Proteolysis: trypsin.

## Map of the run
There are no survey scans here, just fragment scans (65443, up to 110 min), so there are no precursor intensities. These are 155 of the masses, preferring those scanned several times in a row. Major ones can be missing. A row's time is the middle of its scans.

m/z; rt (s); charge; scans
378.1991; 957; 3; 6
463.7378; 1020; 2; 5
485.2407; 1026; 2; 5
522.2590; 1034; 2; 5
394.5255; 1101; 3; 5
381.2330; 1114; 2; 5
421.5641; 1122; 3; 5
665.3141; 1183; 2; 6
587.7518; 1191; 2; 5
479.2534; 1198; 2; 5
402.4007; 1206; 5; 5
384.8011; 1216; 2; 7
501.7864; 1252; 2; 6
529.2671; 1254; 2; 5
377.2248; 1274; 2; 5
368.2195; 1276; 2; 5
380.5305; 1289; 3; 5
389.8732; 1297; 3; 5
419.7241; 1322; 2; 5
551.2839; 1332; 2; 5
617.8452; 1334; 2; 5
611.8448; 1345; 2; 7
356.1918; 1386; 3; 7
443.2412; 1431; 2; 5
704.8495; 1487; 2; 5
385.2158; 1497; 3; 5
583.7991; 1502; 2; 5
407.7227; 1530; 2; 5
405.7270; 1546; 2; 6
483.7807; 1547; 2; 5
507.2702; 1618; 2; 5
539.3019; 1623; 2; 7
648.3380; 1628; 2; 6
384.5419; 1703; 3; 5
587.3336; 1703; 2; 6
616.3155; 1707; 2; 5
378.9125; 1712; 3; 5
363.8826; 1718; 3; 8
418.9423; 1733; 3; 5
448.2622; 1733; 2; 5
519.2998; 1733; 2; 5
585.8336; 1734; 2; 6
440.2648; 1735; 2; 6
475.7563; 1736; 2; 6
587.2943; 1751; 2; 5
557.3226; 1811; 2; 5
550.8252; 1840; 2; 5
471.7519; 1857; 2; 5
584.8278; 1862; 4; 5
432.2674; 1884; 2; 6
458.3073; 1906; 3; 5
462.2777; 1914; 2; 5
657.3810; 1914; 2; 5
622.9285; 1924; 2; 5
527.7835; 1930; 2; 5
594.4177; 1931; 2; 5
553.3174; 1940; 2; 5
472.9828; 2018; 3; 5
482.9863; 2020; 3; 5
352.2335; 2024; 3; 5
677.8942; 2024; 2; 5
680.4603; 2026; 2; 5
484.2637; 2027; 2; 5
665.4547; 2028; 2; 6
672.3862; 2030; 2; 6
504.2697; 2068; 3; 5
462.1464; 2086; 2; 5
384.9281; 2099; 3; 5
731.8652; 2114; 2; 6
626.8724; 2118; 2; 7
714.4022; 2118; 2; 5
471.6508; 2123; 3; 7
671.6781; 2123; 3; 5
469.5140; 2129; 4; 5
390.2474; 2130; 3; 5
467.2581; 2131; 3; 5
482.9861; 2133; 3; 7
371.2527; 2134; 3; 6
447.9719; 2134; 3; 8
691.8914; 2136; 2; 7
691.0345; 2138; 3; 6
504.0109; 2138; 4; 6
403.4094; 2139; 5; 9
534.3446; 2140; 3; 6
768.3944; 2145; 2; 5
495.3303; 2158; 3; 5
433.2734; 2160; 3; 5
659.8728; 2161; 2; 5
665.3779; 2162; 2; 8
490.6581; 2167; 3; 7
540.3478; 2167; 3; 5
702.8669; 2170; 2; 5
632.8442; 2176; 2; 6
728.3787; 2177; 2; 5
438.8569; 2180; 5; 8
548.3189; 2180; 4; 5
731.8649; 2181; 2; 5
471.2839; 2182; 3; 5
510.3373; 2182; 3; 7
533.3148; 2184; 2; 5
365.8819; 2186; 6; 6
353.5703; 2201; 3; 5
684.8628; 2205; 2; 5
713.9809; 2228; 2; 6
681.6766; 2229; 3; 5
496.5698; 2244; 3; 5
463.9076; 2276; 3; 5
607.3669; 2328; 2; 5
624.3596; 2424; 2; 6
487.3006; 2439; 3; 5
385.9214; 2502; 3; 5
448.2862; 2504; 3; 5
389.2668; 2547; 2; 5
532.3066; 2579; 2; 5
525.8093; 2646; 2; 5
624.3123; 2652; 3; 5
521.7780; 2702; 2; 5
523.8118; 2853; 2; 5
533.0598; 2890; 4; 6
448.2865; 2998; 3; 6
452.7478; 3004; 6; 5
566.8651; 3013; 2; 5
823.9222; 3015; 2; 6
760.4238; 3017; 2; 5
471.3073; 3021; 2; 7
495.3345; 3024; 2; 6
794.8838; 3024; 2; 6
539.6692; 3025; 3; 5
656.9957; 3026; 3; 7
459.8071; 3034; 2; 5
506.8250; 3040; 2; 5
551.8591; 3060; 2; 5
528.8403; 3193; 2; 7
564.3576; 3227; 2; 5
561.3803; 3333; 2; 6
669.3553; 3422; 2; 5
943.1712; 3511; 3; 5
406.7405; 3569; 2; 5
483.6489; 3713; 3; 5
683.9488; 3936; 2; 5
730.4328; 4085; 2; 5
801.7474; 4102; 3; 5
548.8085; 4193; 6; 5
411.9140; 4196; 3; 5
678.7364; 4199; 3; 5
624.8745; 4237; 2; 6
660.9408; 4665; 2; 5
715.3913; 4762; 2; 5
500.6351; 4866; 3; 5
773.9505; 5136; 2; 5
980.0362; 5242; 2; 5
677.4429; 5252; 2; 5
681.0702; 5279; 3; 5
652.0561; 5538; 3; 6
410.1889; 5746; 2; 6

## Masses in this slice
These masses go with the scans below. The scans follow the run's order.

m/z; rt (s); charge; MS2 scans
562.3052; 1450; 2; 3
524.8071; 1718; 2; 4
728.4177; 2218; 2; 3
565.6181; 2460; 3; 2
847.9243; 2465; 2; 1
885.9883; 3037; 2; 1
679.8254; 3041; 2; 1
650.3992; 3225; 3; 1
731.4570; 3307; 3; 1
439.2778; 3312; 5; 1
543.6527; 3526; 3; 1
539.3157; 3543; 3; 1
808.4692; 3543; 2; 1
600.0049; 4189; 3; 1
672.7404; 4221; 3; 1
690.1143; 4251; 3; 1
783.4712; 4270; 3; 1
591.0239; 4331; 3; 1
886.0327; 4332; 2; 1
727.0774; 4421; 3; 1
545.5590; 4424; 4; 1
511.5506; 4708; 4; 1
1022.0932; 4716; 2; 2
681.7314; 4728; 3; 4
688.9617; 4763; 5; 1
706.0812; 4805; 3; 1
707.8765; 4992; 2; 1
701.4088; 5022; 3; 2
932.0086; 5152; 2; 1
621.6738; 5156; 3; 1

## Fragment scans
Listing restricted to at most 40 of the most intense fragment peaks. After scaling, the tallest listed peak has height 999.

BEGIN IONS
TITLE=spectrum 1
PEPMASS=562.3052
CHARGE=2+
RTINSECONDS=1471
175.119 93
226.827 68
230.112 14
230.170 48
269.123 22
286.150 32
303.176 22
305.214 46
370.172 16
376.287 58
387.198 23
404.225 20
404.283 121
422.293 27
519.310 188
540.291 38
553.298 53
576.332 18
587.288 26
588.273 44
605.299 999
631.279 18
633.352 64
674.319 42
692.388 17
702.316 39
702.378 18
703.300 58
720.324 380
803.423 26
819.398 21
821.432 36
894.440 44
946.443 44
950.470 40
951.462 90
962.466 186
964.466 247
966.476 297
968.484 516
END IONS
Sequences that fit:
#1 (tmtpro)-VN(deam)GGSTQR: very strong
Fragment ions:
605.299	y6
720.324	y7
519.310	b2
404.283	b1
175.119	y1
633.352	b4
703.300	y7-NH3
376.287	a1
553.298	precursor-H2O++
305.214	cleaved tag
588.273	y6-NH3
702.316	y7-H2O
821.432	b6
286.150	y2-NH3
587.288	y6-H2O
803.423	b6-H2O
387.198	y3-NH3
303.176	y2
404.225	y3
702.378	b5-H2O
576.332	b3
230.112	internal TQ

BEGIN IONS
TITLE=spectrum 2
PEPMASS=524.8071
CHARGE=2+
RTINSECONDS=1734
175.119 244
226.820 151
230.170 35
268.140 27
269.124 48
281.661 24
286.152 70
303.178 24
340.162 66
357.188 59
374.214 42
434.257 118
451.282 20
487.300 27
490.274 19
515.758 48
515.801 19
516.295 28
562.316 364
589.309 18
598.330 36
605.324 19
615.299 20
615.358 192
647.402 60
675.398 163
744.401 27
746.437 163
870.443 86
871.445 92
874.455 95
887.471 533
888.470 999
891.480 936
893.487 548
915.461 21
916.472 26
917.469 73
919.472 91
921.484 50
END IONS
Sequences that fit: unknown

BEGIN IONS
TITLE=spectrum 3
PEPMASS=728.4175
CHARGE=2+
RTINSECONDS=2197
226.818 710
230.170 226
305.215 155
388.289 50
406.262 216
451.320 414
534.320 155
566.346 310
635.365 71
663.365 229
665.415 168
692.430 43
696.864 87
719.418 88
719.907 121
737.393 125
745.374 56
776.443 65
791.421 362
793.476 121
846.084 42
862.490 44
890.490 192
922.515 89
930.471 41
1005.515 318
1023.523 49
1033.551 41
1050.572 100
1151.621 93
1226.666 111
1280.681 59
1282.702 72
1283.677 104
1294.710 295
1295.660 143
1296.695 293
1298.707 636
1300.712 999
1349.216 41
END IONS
Sequences that fit:
#1 (tmtpro)-TQEQVDK(tmtpro): very strong
Fragment ions:
451.320	y1
791.421	b4
1005.515	b6
566.346	y2
663.365	b3
406.262	b1
890.490	b5
665.415	y3
305.215	cleaved tag
534.320	b2
719.907	precursor-NH3++
793.476	y4
1050.572	y6
922.515	y5
719.418	precursor-H2O++
635.365	a3
776.443	y4-NH3
862.490	a5
1033.551	y6-NH3

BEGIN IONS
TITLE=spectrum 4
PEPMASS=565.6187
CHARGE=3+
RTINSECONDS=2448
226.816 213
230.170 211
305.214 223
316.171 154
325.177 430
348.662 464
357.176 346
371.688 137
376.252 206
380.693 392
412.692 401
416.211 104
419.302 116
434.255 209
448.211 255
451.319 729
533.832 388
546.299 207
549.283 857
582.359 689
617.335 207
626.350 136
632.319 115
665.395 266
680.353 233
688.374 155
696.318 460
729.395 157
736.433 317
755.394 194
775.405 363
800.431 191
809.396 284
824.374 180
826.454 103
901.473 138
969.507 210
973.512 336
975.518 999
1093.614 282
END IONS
Sequences that fit:
#1 (tmtpro)-EDM(ox)QAAM(ox)MK(tmtpro): very strong
Fragment ions:
549.283	b2
451.319	y1
582.359	y2
696.318	b3
736.433	y4-CH4SO
665.395	y3-CH4SO
305.214	cleaved tag
434.255	b1
800.431	y4
824.374	b4
729.395	y3
632.319	b3-CH4SO

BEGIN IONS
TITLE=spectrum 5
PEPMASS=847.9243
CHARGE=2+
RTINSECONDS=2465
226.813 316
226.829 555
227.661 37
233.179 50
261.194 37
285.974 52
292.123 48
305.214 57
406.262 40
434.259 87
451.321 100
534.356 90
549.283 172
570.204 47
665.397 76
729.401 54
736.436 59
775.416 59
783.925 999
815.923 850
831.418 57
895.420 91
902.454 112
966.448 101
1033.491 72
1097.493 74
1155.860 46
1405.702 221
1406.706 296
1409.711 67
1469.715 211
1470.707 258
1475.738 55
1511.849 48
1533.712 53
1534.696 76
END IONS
The same neutral mass as scan 4, in a different charge state and at about the same time. A modification may sit on another residue here, which would move the fragments between the two sites. Recurring here: that scan's b1, b2, y1 and y3.
Sequences that fit:
#1 (tmtpro)-EDM(ox)QAAMM(ox)K(tmtpro): moderate
#2 (tmtpro)-EDM(ox)QAAM(ox)MK(tmtpro): very weak
Fragment ions under the best match:
815.923	precursor-CH4SO++
549.283	b2
902.454	b6-CH4SO
966.448	b6
451.321	y1
895.420	b5
534.356	y2-CH4SO
434.259	b1
665.397	y3-CH4SO
1097.493	b7
1033.491	b7-CH4SO
736.436	y4-CH4SO
305.214	cleaved tag
831.418	b5-CH4SO
729.401	y3
406.262	a1

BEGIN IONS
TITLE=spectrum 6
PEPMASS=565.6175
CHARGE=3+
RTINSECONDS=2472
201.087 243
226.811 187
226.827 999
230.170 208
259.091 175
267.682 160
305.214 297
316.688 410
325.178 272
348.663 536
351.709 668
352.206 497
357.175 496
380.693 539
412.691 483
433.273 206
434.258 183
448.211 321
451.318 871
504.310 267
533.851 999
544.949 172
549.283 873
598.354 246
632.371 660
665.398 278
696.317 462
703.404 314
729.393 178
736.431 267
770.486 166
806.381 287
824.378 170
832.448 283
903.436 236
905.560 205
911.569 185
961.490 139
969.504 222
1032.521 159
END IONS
Same precursor as scan 4 and at about the same time. A modification may sit on another residue here, which would move the fragments between the two sites. Recurring here: scan 4's b1, b2, b3, b4, y1 and y3.
Sequences that fit:
#1 (tmtpro)-EDM(ox)QAAMM(ox)K(tmtpro): strong
Fragment ions:
549.283	b2
451.318	y1
696.317	b3
305.214	cleaved tag
665.398	y3-CH4SO
736.431	y4-CH4SO
598.354	y2
434.258	b1
729.393	y3
824.378	b4

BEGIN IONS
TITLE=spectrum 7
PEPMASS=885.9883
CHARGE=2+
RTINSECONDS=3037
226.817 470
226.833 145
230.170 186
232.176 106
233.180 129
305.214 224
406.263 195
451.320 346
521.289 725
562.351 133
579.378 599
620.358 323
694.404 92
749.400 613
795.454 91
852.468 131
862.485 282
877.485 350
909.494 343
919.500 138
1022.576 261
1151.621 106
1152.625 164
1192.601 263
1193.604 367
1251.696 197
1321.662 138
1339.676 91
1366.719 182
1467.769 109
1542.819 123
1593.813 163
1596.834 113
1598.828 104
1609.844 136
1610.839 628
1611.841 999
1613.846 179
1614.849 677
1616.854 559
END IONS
Sequences that fit:
#1 (tmtpro)-TDVELGGTDQK(tmtpro): very strong
Fragment ions:
521.289	b2
749.400	b4
579.378	y2
1193.604	b9 M+1
877.485	precursor-NH3++
451.320	y1
909.494	y6
620.358	b3
862.485	b5
1192.601	b9
1022.576	y7
305.214	cleaved tag
406.263	b1
919.500	b6
562.351	y2-NH3
852.468	y5
1151.621	y8
694.404	y3
795.454	y4

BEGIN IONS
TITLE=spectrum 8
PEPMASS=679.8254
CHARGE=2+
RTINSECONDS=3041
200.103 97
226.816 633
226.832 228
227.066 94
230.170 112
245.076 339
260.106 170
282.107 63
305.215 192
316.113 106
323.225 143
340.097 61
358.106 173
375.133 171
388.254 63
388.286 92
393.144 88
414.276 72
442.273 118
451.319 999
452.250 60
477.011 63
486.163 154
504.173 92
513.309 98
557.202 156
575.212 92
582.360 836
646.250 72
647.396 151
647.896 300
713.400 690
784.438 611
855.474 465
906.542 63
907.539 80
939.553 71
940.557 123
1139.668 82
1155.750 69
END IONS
Sequences that fit:
#1 EDMQAAMMK(tmtpro): very strong
Fragment ions:
451.319	y1
582.360	y2
713.400	y3
784.438	y4
855.474	y5
245.076	b2
305.215	cleaved tag
358.106	b3-H2O
375.133	internal DMQ
260.106	internal MQ
557.202	b5-H2O
486.163	b4-H2O
200.103	internal QA
227.066	b2-H2O
575.212	b5
504.173	b4
646.250	b6

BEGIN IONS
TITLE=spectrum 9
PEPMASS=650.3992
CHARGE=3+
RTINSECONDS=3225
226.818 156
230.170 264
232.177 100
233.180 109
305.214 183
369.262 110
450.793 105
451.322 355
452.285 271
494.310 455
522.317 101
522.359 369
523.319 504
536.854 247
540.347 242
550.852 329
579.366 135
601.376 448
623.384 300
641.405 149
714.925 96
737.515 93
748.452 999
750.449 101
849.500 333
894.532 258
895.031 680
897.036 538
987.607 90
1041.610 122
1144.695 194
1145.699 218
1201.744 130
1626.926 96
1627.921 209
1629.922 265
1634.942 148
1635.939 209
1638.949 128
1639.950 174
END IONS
Sequences that fit:
#1 (tmtpro)-K(tmtpro)YSITPEAK(tmtpro): very strong
Fragment ions:
748.452	y4
494.310	b3++
601.376	b5++
522.359	y2
451.322	y1
849.500	y5
550.852	b4++
305.214	cleaved tag
1201.744	b5
369.262	b1++
450.793	b2++
737.515	b1
987.607	b3

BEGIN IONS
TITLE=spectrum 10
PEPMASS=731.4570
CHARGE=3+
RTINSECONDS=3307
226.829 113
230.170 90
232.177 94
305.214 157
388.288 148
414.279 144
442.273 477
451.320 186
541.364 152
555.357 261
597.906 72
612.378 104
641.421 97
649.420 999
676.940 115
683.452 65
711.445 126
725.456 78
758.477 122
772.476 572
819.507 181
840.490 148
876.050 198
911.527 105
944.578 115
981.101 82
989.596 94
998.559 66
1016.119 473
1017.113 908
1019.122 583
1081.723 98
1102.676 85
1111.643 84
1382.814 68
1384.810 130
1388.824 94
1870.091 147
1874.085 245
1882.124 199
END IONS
Sequences that fit:
#1 (tmtpro)-HLGVEASLK(tmtpro)PTK(tmtpro): very strong
Fragment ions:
649.420	y3
772.476	b9++
442.273	b1
555.357	b2
876.050	y11++
451.320	y1
819.507	y10++
305.214	cleaved tag
541.364	y4++
840.490	b5
414.279	a1
711.445	b4
676.940	y7++
911.527	b6
612.378	b3
1081.723	y4
641.421	y6++
1111.643	b8
725.456	precursor-H2O+++
597.906	y5++
998.559	b7
683.452	a4

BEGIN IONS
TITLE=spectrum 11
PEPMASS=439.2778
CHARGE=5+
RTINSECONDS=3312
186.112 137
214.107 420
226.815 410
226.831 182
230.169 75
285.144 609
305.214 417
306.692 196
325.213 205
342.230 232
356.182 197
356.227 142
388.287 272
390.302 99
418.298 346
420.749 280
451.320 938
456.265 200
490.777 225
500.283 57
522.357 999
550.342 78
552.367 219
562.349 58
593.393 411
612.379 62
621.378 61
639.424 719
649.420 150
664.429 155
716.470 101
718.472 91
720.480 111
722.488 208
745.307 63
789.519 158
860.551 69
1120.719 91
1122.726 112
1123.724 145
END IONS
Same neutral mass as scan 10, in a different charge state and at about the same time. The peaks in common include that scan's b3, y1 and y3.
Sequences that fit:
#1 (tmtpro)-HLGVEASLK(tmtpro)PTK(tmtpro): very strong
Fragment ions:
451.320	y1
305.214	cleaved tag
420.749	b5++
490.777	b7-H2O++
552.367	y2
325.213	y3++
456.265	b6++
306.692	b3++
649.420	y3
356.227	b4++
612.379	b3

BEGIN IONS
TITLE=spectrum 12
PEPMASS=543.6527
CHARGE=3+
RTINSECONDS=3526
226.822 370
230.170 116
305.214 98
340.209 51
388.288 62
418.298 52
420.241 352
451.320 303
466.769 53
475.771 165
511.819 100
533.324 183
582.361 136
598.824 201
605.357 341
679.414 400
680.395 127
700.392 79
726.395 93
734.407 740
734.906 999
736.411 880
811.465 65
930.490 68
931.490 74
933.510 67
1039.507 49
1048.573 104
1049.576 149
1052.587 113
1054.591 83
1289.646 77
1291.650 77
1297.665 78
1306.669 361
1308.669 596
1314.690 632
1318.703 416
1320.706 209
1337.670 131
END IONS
Sequences that fit:
#1 (tmtpro)-DIFNRPMK(tmtpro): very strong
Fragment ions:
679.414	y3
420.241	b1
605.357	y7++
451.320	y1
533.324	b2
475.771	b5++
582.361	y2
680.395	b3
305.214	cleaved tag
933.510	b5-NH3
466.769	b5-H2O++
340.209	y3++

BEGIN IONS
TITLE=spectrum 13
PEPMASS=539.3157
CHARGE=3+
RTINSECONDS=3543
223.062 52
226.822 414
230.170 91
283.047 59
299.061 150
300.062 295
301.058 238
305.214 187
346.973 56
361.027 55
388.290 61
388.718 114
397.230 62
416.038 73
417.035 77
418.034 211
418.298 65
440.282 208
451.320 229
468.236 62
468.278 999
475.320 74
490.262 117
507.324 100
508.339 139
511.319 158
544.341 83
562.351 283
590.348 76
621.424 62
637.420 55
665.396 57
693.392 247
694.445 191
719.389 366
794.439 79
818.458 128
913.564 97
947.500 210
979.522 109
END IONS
Sequences that fit:
#1 (tmtpro)-LGSMTQGVSK(tmtpro): very strong
Fragment ions:
562.351	b3
693.392	b4
451.320	y1
694.445	y4
305.214	cleaved tag
979.522	b7
544.341	b3-H2O
794.439	b5
475.320	b2
418.298	b1
665.396	a4
637.420	y3

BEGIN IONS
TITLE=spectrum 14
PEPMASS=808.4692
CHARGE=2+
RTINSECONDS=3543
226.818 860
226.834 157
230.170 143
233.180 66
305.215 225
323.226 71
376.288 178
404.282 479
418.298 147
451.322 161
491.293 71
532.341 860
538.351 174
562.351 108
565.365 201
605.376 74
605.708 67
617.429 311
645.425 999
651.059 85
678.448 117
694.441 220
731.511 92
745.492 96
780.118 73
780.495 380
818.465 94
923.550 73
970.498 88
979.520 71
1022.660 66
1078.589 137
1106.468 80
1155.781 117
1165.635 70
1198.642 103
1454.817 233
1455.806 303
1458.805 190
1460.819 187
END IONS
Same neutral mass as scan 13, in a different charge state and at about the same time. The peaks in common include scan 13's b1, b3, b7, y1 and y4.
Sequences that fit:
#1 (tmtpro)-LGSMTQGVSK(tmtpro): very strong
Fragment ions:
305.215	cleaved tag
694.441	y4
538.351	y2
451.322	y1
418.298	b1
1078.589	b8
562.351	b3
1198.642	y9
923.550	y6
979.520	b7

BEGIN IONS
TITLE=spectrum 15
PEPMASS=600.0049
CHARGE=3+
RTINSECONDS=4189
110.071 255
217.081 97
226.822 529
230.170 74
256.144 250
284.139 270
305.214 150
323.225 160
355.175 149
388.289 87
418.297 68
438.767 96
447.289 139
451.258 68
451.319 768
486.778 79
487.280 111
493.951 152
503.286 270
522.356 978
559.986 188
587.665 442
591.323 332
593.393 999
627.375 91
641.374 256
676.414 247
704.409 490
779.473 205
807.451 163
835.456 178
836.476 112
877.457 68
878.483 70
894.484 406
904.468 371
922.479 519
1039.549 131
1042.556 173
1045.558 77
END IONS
Sequences that fit:
#1 RYLGTIMSPWAAK(tmtpro): very strong
Fragment ions:
593.393	y3
522.356	y2
451.319	y1
922.479	b8
704.409	b6
894.484	a8
904.468	b8-H2O
591.323	b5
284.139	internal PW
256.144	internal PW-CO
676.414	a6
779.473	y4
835.456	b7
807.451	a7
305.214	cleaved tag
355.175	internal PWA
438.767	y5++

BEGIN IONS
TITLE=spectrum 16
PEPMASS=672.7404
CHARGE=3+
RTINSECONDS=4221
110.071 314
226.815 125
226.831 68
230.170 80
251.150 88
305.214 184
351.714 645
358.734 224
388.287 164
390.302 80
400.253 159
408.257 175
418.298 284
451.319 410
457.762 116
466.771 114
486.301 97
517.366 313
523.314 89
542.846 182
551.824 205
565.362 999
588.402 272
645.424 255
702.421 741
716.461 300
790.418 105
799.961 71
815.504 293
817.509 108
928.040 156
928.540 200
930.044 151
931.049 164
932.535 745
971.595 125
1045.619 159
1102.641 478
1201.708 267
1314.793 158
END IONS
Sequences that fit:
#1 (tmtpro)-LVAGATDLGVLHNK(tmtpro): very strong
Fragment ions:
565.362	y2
932.535	b7
702.421	y3
351.714	y3++
1102.641	b9
451.319	y1
110.071	Imm-H
517.366	b2
716.461	b5
815.504	y4
418.298	b1
588.402	b3
1201.708	b10
645.424	b4
305.214	cleaved tag
542.846	y7++
408.257	y4++
1045.619	b8
1314.793	b11
971.595	y6
817.509	b6
486.301	y6++
251.150	internal LH
390.302	a1
799.961	y13++

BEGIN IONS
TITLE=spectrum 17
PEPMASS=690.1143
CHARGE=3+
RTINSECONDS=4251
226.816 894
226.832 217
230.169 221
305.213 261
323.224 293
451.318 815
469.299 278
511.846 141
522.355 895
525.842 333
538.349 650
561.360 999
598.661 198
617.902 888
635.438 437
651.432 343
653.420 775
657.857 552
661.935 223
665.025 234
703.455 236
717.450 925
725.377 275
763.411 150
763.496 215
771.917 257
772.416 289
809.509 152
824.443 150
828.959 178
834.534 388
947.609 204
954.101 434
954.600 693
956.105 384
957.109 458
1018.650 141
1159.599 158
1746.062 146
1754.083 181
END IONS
Sequences that fit:
#1 (tmtpro)-AK(tmtpro)ELALAQIAK(tmtpro): very strong
Fragment ions:
561.360	b5++
717.450	b8++
522.355	y2
617.902	b6++
451.318	y1
653.420	b7++
635.438	y3
834.534	y5
525.842	b4++
469.299	b3++
305.213	cleaved tag
763.496	y4
947.609	y6
809.509	b10++
1018.650	y7

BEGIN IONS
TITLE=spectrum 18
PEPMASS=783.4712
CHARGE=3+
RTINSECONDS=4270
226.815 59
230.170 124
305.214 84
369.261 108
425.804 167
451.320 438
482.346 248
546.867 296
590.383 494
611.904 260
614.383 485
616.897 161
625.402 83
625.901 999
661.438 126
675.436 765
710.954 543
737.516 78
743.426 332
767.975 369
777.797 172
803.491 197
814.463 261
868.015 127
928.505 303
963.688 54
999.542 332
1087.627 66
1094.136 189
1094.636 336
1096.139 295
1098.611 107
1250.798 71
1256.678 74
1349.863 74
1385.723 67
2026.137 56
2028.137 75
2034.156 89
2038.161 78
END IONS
Sequences that fit:
#1 (tmtpro)-K(tmtpro)LIESAVANAEYK(tmtpro): very strong
Fragment ions:
625.901	b6++
675.436	b7++
710.954	b8++
590.383	b5++
614.383	y2
451.320	y1
767.975	b9++
999.542	y6
743.426	y3
928.505	y5
546.867	b4++
814.463	y4
482.346	b3++
803.491	b10++
777.797	precursor-NH3+++
425.804	b2++
616.897	b6-H2O++
868.015	b11++
369.261	b1++
1098.611	y7
305.214	cleaved tag
737.516	b1
1256.678	y9
1349.863	b7
1250.798	b6
1385.723	y10
963.688	b3

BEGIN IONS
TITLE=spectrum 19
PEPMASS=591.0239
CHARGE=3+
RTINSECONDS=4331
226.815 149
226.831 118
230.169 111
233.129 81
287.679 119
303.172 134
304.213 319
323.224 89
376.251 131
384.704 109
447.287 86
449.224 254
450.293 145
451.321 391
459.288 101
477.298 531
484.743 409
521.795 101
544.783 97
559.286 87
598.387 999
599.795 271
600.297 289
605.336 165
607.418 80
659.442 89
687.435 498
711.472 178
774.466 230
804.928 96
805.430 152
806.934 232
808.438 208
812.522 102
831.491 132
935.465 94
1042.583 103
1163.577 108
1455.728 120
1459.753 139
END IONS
Sequences that fit:
#1 (tmtpro)-ATPLSGQTIFK(tmtpro): very strong
Fragment ions:
598.387	y2
477.298	b2
687.435	b4
451.321	y1
774.466	b5
711.472	y3
831.491	b6
376.251	b1
1042.583	b8-H2O
812.522	y4
459.288	b2-H2O
659.442	a4

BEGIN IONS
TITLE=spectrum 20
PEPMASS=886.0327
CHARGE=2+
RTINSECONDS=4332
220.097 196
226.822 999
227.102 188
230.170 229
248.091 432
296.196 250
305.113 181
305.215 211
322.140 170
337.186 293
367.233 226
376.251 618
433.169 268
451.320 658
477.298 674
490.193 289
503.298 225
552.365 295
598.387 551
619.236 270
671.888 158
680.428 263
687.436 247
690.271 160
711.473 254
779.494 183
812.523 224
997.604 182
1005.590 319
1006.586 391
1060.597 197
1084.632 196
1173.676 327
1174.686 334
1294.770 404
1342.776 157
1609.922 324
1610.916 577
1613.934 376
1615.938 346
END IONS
Same neutral mass as scan 19, at another charge and at about the same time. Shared peaks include that scan's b1, b2, b4, y1, y2, y3 and y4.
Sequences that fit:
#1 (tmtpro)-ATPLSGQTIFK(tmtpro): very strong
Fragment ions:
477.298	b2
451.320	y1
376.251	b1
598.387	y2
1294.770	y9
1174.686	b9 M+1
1173.676	b9
711.473	y3
687.436	b4
812.523	y4
305.215	cleaved tag
1060.597	b8
1084.632	y7
997.604	y6

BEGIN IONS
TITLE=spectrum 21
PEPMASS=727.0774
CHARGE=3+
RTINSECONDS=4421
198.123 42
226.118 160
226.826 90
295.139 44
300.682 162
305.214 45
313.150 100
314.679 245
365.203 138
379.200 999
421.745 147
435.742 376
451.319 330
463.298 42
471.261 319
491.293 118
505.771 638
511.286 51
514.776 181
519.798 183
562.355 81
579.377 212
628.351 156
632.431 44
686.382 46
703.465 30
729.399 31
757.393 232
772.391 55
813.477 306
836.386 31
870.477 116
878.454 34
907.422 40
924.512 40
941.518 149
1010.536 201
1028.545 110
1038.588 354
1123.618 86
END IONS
Sequences that fit:
#1 (tmtpro)-WHEIASIPQSFQK(tmtpro): very strong
Fragment ions:
379.200	b3++
505.771	b6-H2O++
435.742	b4++
1038.588	y6
451.319	y1
471.261	b5++
813.477	y4
314.679	b2++
757.393	b3
579.377	y2
1010.536	b6-H2O
519.798	y6++
514.776	b6++
226.118	internal PQ
628.351	b2
941.518	b5
491.293	b1
870.477	b4
1028.545	b6
313.150	internal PQS
1123.618	b7-H2O
562.355	y2-NH3
511.286	y6-NH3++
305.214	cleaved tag
295.139	internal PQS-H2O
198.123	internal PQ-CO
463.298	a1
924.512	y5-NH3
729.399	a3

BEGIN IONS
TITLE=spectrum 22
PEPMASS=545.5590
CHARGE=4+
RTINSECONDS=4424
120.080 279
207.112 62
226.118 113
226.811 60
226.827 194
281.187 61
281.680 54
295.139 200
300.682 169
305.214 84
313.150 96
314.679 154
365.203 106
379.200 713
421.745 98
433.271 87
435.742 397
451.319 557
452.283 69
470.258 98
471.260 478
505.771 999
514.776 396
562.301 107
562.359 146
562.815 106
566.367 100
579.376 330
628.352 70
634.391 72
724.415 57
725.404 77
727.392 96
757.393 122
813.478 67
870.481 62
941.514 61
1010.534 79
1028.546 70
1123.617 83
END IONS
The same neutral mass as scan 21, in a different charge state and at about the same time. Shared peaks include that scan's b4++, b5, b5++, b6, b6++, y1, y2 and y4.
Sequences that fit:
#1 (tmtpro)-WHEIASIPQSFQK(tmtpro): very strong
Fragment ions:
505.771	b6-H2O++
379.200	b3++
451.319	y1
471.260	b5++
435.742	b4++
514.776	b6++
579.376	y2
120.080	Imm-F
295.139	internal PQS-H2O
314.679	b2++
757.393	b3
226.118	internal PQ
313.150	internal PQS
727.392	b10++
305.214	cleaved tag
1123.617	b7-H2O
1010.534	b6-H2O
1028.546	b6
628.352	b2
813.478	y4
870.481	b4
941.514	b5
281.680	y2-NH3++

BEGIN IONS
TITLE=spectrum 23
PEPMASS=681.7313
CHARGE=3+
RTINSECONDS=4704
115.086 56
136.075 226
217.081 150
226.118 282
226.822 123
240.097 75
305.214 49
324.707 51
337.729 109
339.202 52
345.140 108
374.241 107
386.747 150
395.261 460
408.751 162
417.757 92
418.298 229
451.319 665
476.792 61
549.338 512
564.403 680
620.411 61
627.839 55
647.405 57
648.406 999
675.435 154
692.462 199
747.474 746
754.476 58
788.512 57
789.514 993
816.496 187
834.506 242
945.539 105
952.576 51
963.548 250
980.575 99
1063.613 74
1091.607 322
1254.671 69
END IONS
Sequences that fit:
#1 (tmtpro)-LMVVSEQYPQLK(tmtpro): very strong
Fragment ions:
648.406	b3
789.514	y4
747.474	b4
564.403	y2
451.319	y1
549.338	b2
395.261	y4++
1091.607	b7
226.118	internal PQ
963.548	b6
834.506	b5
418.298	b1
136.075	Imm-Y
692.462	y3
816.496	b5-H2O
675.435	y3-NH3
217.081	internal SE
386.747	y4-NH3++
345.140	internal SEQ
945.539	b6-H2O
1063.613	y6-NH3
1254.671	b8
620.411	a3
476.792	y5++
339.202	internal PQL
952.576	y5
305.214	cleaved tag

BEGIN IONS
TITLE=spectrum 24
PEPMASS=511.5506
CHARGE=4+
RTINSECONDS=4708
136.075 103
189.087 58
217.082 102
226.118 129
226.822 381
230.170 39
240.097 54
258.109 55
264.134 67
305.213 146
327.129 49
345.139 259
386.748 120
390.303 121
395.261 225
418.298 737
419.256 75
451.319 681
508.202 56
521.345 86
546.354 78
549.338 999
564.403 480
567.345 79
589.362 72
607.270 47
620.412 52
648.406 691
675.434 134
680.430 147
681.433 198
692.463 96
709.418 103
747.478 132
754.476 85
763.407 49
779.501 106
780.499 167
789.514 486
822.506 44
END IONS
Same neutral mass as scan 23, in a different charge state and at about the same time. Shared peaks include that scan's b2, b3, b4, y1, y2, y3, y4 and y4++.
Sequences that fit:
#1 (tmtpro)-LMVVSEQYPQLK(tmtpro): very strong
Fragment ions:
549.338	b2
418.298	b1
648.406	b3
451.319	y1
789.514	y4
564.403	y2
345.139	internal SEQ
395.261	y4++
305.213	cleaved tag
675.434	y3-NH3
747.478	b4
226.118	internal PQ
390.303	a1
386.748	y4-NH3++
136.075	Imm-Y
217.082	internal SE
692.463	y3
521.345	a2
189.087	internal SE-CO
508.202	internal SEQY
258.109	internal EQ
240.097	internal EQ-H2O
620.412	a3
327.129	internal SEQ-H2O

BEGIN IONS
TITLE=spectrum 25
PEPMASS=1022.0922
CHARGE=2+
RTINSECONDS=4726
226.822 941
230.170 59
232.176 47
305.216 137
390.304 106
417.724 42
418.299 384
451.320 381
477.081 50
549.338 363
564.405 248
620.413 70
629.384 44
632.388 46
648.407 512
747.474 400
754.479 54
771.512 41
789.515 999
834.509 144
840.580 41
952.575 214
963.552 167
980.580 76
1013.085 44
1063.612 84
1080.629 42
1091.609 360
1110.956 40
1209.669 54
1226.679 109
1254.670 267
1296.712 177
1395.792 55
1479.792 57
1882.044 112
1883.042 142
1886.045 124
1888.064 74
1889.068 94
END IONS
The same neutral mass as scan 23, in a different charge state and at about the same time. Shared peaks include scan 23's b5, b6, b7, b8, y1, y2, y4 and y5.
Sequences that fit:
#1 (tmtpro)-LMVVSEQYPQLK(tmtpro): very strong
Fragment ions:
789.515	y4
648.407	b3
747.474	b4
418.299	b1
451.320	y1
549.338	b2
1091.609	b7
1254.670	b8
564.405	y2
952.575	y5
1296.712	y8
963.552	b6
834.509	b5
305.216	cleaved tag
1226.679	a8
390.304	a1
1063.612	y6-NH3
620.413	a3
1479.792	b10
1395.792	y9
1209.669	y7
1013.085	precursor-H2O++
1080.629	y6

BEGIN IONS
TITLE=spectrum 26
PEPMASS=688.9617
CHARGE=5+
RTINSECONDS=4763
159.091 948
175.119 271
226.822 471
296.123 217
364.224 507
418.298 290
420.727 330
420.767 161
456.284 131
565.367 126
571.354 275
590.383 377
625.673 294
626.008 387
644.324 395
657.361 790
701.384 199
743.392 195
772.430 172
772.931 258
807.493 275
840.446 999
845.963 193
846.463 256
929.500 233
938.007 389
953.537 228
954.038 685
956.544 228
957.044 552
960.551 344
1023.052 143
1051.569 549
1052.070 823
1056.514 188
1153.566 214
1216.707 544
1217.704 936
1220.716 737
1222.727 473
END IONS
Sequences that fit:
#1 (tmtpro)-TALHLATYRPDFPSVAGWPSEPVANFHR: very strong
Fragment ions:
840.446	y7
159.091	Imm-W
1052.070	b17++ M+1
1051.569	b17++
364.224	b4++
644.324	y5
938.007	b14++
626.008	b14+++ M+1
590.383	b3
420.727	y7++
625.673	b14+++
175.119	y1
772.931	b11++ M+1
846.463	b12++ M+1
929.500	b14-NH3++
1153.566	y10
701.384	b17+++
743.392	y6
845.963	b12++
1056.514	y9
772.430	b11++
420.767	b5++
1023.052	b16++
456.284	b6++

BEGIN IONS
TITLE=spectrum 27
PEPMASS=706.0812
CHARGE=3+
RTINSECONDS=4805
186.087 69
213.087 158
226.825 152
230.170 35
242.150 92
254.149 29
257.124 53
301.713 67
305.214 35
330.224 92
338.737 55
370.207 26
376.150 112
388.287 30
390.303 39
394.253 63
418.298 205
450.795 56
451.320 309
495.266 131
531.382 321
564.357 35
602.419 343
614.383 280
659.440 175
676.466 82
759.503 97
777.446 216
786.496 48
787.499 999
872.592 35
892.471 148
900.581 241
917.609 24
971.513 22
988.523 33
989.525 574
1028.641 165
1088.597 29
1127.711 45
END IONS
Sequences that fit:
#1 (tmtpro)-IIAGQIQVPDYYK(tmtpro): very strong
Fragment ions:
787.499	b5
989.525	y5
602.419	b3
531.382	b2
451.320	y1
614.383	y2
900.581	b6
777.446	y3
418.298	b1
659.440	b4
1028.641	b7
213.087	internal PD
892.471	y4
495.266	y5++
376.150	internal PDY
759.503	a5
242.150	internal QI
186.087	internal GQ
257.124	internal AGQ
1127.711	b8
390.303	a1
305.214	cleaved tag
872.592	a6
1088.597	y6
370.207	internal QIQ
971.513	y5-H2O

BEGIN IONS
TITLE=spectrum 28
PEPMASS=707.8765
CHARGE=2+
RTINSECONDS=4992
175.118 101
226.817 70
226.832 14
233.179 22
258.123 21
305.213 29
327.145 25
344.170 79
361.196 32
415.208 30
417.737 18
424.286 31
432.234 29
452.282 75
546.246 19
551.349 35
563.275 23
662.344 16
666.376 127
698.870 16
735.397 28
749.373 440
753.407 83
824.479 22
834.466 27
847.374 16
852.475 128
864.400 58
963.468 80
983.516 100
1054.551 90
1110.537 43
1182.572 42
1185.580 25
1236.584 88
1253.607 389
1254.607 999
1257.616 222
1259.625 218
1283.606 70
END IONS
Sequences that fit:
#1 (tmtpro)-FVDSVMAWR: very strong
Fragment ions:
749.373	y6
852.475	b5
666.376	b3
175.118	y1
983.516	b6
1054.551	b7
753.407	b4
963.468	y8
344.170	y2-NH3
452.282	b1
864.400	y7
551.349	b2
361.196	y2
424.286	a1
415.208	y3-NH3
432.234	y3
305.213	cleaved tag
735.397	b4-H2O
834.466	b5-H2O
563.275	y4
824.479	a5
258.123	internal AW
546.246	y4-NH3
698.870	precursor-H2O++
847.374	y7-NH3
662.344	y5

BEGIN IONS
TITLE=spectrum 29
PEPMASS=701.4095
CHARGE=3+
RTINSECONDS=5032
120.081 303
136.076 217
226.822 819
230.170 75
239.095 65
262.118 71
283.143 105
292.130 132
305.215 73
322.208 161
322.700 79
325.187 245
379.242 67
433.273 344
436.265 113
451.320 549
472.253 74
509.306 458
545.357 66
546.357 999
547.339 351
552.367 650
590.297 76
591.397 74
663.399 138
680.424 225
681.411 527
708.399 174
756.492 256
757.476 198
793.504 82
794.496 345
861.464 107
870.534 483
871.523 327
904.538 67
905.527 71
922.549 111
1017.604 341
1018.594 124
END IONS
Sequences that fit:
#1 (tmtpro)-QLPLNFYQIQ(deam)TK(tmtpro): strong
#2 (tmtpro)-QLPLNFYQ(deam)IQTK(tmtpro): very weak
Fragment ions under the best match:
546.357	b2
552.367	y2
451.320	y1
681.411	y3
870.534	b5
794.496	y4
433.273	b1
1017.604	b6
120.081	Imm-F
756.492	b4
325.187	internal PLN
136.076	Imm-Y
663.399	y3-H2O
292.130	internal YQ
922.549	y5
472.253	internal PLNF
305.215	cleaved tag
262.118	internal NF
905.527	y5-NH3
904.538	y5-H2O

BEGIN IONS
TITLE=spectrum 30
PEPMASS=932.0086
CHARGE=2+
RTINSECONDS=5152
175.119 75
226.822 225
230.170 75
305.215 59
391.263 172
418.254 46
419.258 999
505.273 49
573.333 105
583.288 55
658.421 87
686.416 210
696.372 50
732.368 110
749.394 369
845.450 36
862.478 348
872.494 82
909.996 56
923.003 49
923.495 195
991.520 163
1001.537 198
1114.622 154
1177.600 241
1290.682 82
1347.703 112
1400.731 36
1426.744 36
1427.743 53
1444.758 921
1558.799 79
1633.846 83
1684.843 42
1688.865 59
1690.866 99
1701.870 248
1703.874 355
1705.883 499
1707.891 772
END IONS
Sequences that fit:
#1 (tmtpro)-NPGLWELPFGTTAR: very strong
Fragment ions:
419.258	b1
1444.758	y13
749.394	y7
862.478	y8
1177.600	y10
686.416	b4
1001.537	b6
923.495	precursor-NH3++
391.263	a1
991.520	y9
1114.622	b7
1347.703	y12
732.368	y7-NH3
573.333	b3
658.421	a4
872.494	b5
1290.682	y11
175.119	y1
305.215	cleaved tag
583.288	internal PGLWE
1427.743	y13-NH3
696.372	internal PGLWEL
923.003	precursor-H2O++
505.273	y5
845.450	y8-NH3
1426.744	y13-H2O

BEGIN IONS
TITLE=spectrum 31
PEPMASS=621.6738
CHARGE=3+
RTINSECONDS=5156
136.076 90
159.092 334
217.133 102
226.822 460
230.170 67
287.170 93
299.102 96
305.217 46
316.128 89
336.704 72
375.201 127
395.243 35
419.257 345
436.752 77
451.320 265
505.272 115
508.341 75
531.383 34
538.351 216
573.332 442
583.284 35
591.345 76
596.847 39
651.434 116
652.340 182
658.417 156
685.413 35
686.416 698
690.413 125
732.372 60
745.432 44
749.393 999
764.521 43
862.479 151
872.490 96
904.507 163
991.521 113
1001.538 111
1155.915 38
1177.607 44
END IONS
Same neutral mass as scan 30, in a different charge state and at about the same time. The peaks in common include that scan's b4, b5, b6, y5, y7, y8, y9 and y10.
Sequences that fit:
#1 (tmtpro)-NPGLWELPFGTTAR: very strong
Fragment ions:
749.393	y7
686.416	b4
573.332	b3
419.257	b1
159.092	Imm-W
652.340	y6
658.417	a4
862.479	y8
375.201	y7++
505.272	y5
991.521	y9
1001.538	b6
872.490	b5
316.128	internal WE
732.372	y7-NH3
305.217	cleaved tag
1177.607	y10
583.284	internal PGLWE

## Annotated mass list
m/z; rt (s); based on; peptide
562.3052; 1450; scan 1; (tmtpro)-VN(deam)GGSTQR
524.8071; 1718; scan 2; unknown
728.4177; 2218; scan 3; (tmtpro)-TQEQVDK(tmtpro)
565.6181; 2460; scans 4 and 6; (tmtpro)-EDM(ox)QAAM(ox)MK(tmtpro)
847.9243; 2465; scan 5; (tmtpro)-EDM(ox)QAAMM(ox)K(tmtpro) (site uncertain)
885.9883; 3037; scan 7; (tmtpro)-TDVELGGTDQK(tmtpro)
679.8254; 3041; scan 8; EDMQAAMMK(tmtpro)
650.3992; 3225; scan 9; (tmtpro)-K(tmtpro)YSITPEAK(tmtpro)
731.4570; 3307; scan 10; (tmtpro)-HLGVEASLK(tmtpro)PTK(tmtpro)
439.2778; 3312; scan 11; (tmtpro)-HLGVEASLK(tmtpro)PTK(tmtpro)
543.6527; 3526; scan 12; (tmtpro)-DIFNRPMK(tmtpro)
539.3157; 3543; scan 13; (tmtpro)-LGSMTQGVSK(tmtpro)
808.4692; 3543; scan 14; (tmtpro)-LGSMTQGVSK(tmtpro)
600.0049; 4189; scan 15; RYLGTIMSPWAAK(tmtpro)
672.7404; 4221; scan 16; (tmtpro)-LVAGATDLGVLHNK(tmtpro)
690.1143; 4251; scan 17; (tmtpro)-AK(tmtpro)ELALAQIAK(tmtpro)
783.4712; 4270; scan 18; (tmtpro)-K(tmtpro)LIESAVANAEYK(tmtpro)
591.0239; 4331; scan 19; (tmtpro)-ATPLSGQTIFK(tmtpro)
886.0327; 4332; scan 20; (tmtpro)-ATPLSGQTIFK(tmtpro)
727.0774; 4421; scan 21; (tmtpro)-WHEIASIPQSFQK(tmtpro)
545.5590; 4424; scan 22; (tmtpro)-WHEIASIPQSFQK(tmtpro)
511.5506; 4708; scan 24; (tmtpro)-LMVVSEQYPQLK(tmtpro)
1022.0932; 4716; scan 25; (tmtpro)-LMVVSEQYPQLK(tmtpro)
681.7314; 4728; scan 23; (tmtpro)-LMVVSEQYPQLK(tmtpro)
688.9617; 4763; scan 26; (tmtpro)-TALHLATYRPDFPSVAGWPSEPVANFHR
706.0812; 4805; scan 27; (tmtpro)-IIAGQIQVPDYYK(tmtpro)
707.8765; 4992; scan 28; (tmtpro)-FVDSVMAWR
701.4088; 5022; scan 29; (tmtpro)-QLPLNFYQIQ(deam)TK(tmtpro) (site uncertain)
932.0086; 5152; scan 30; (tmtpro)-NPGLWELPFGTTAR
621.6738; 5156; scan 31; (tmtpro)-NPGLWELPFGTTAR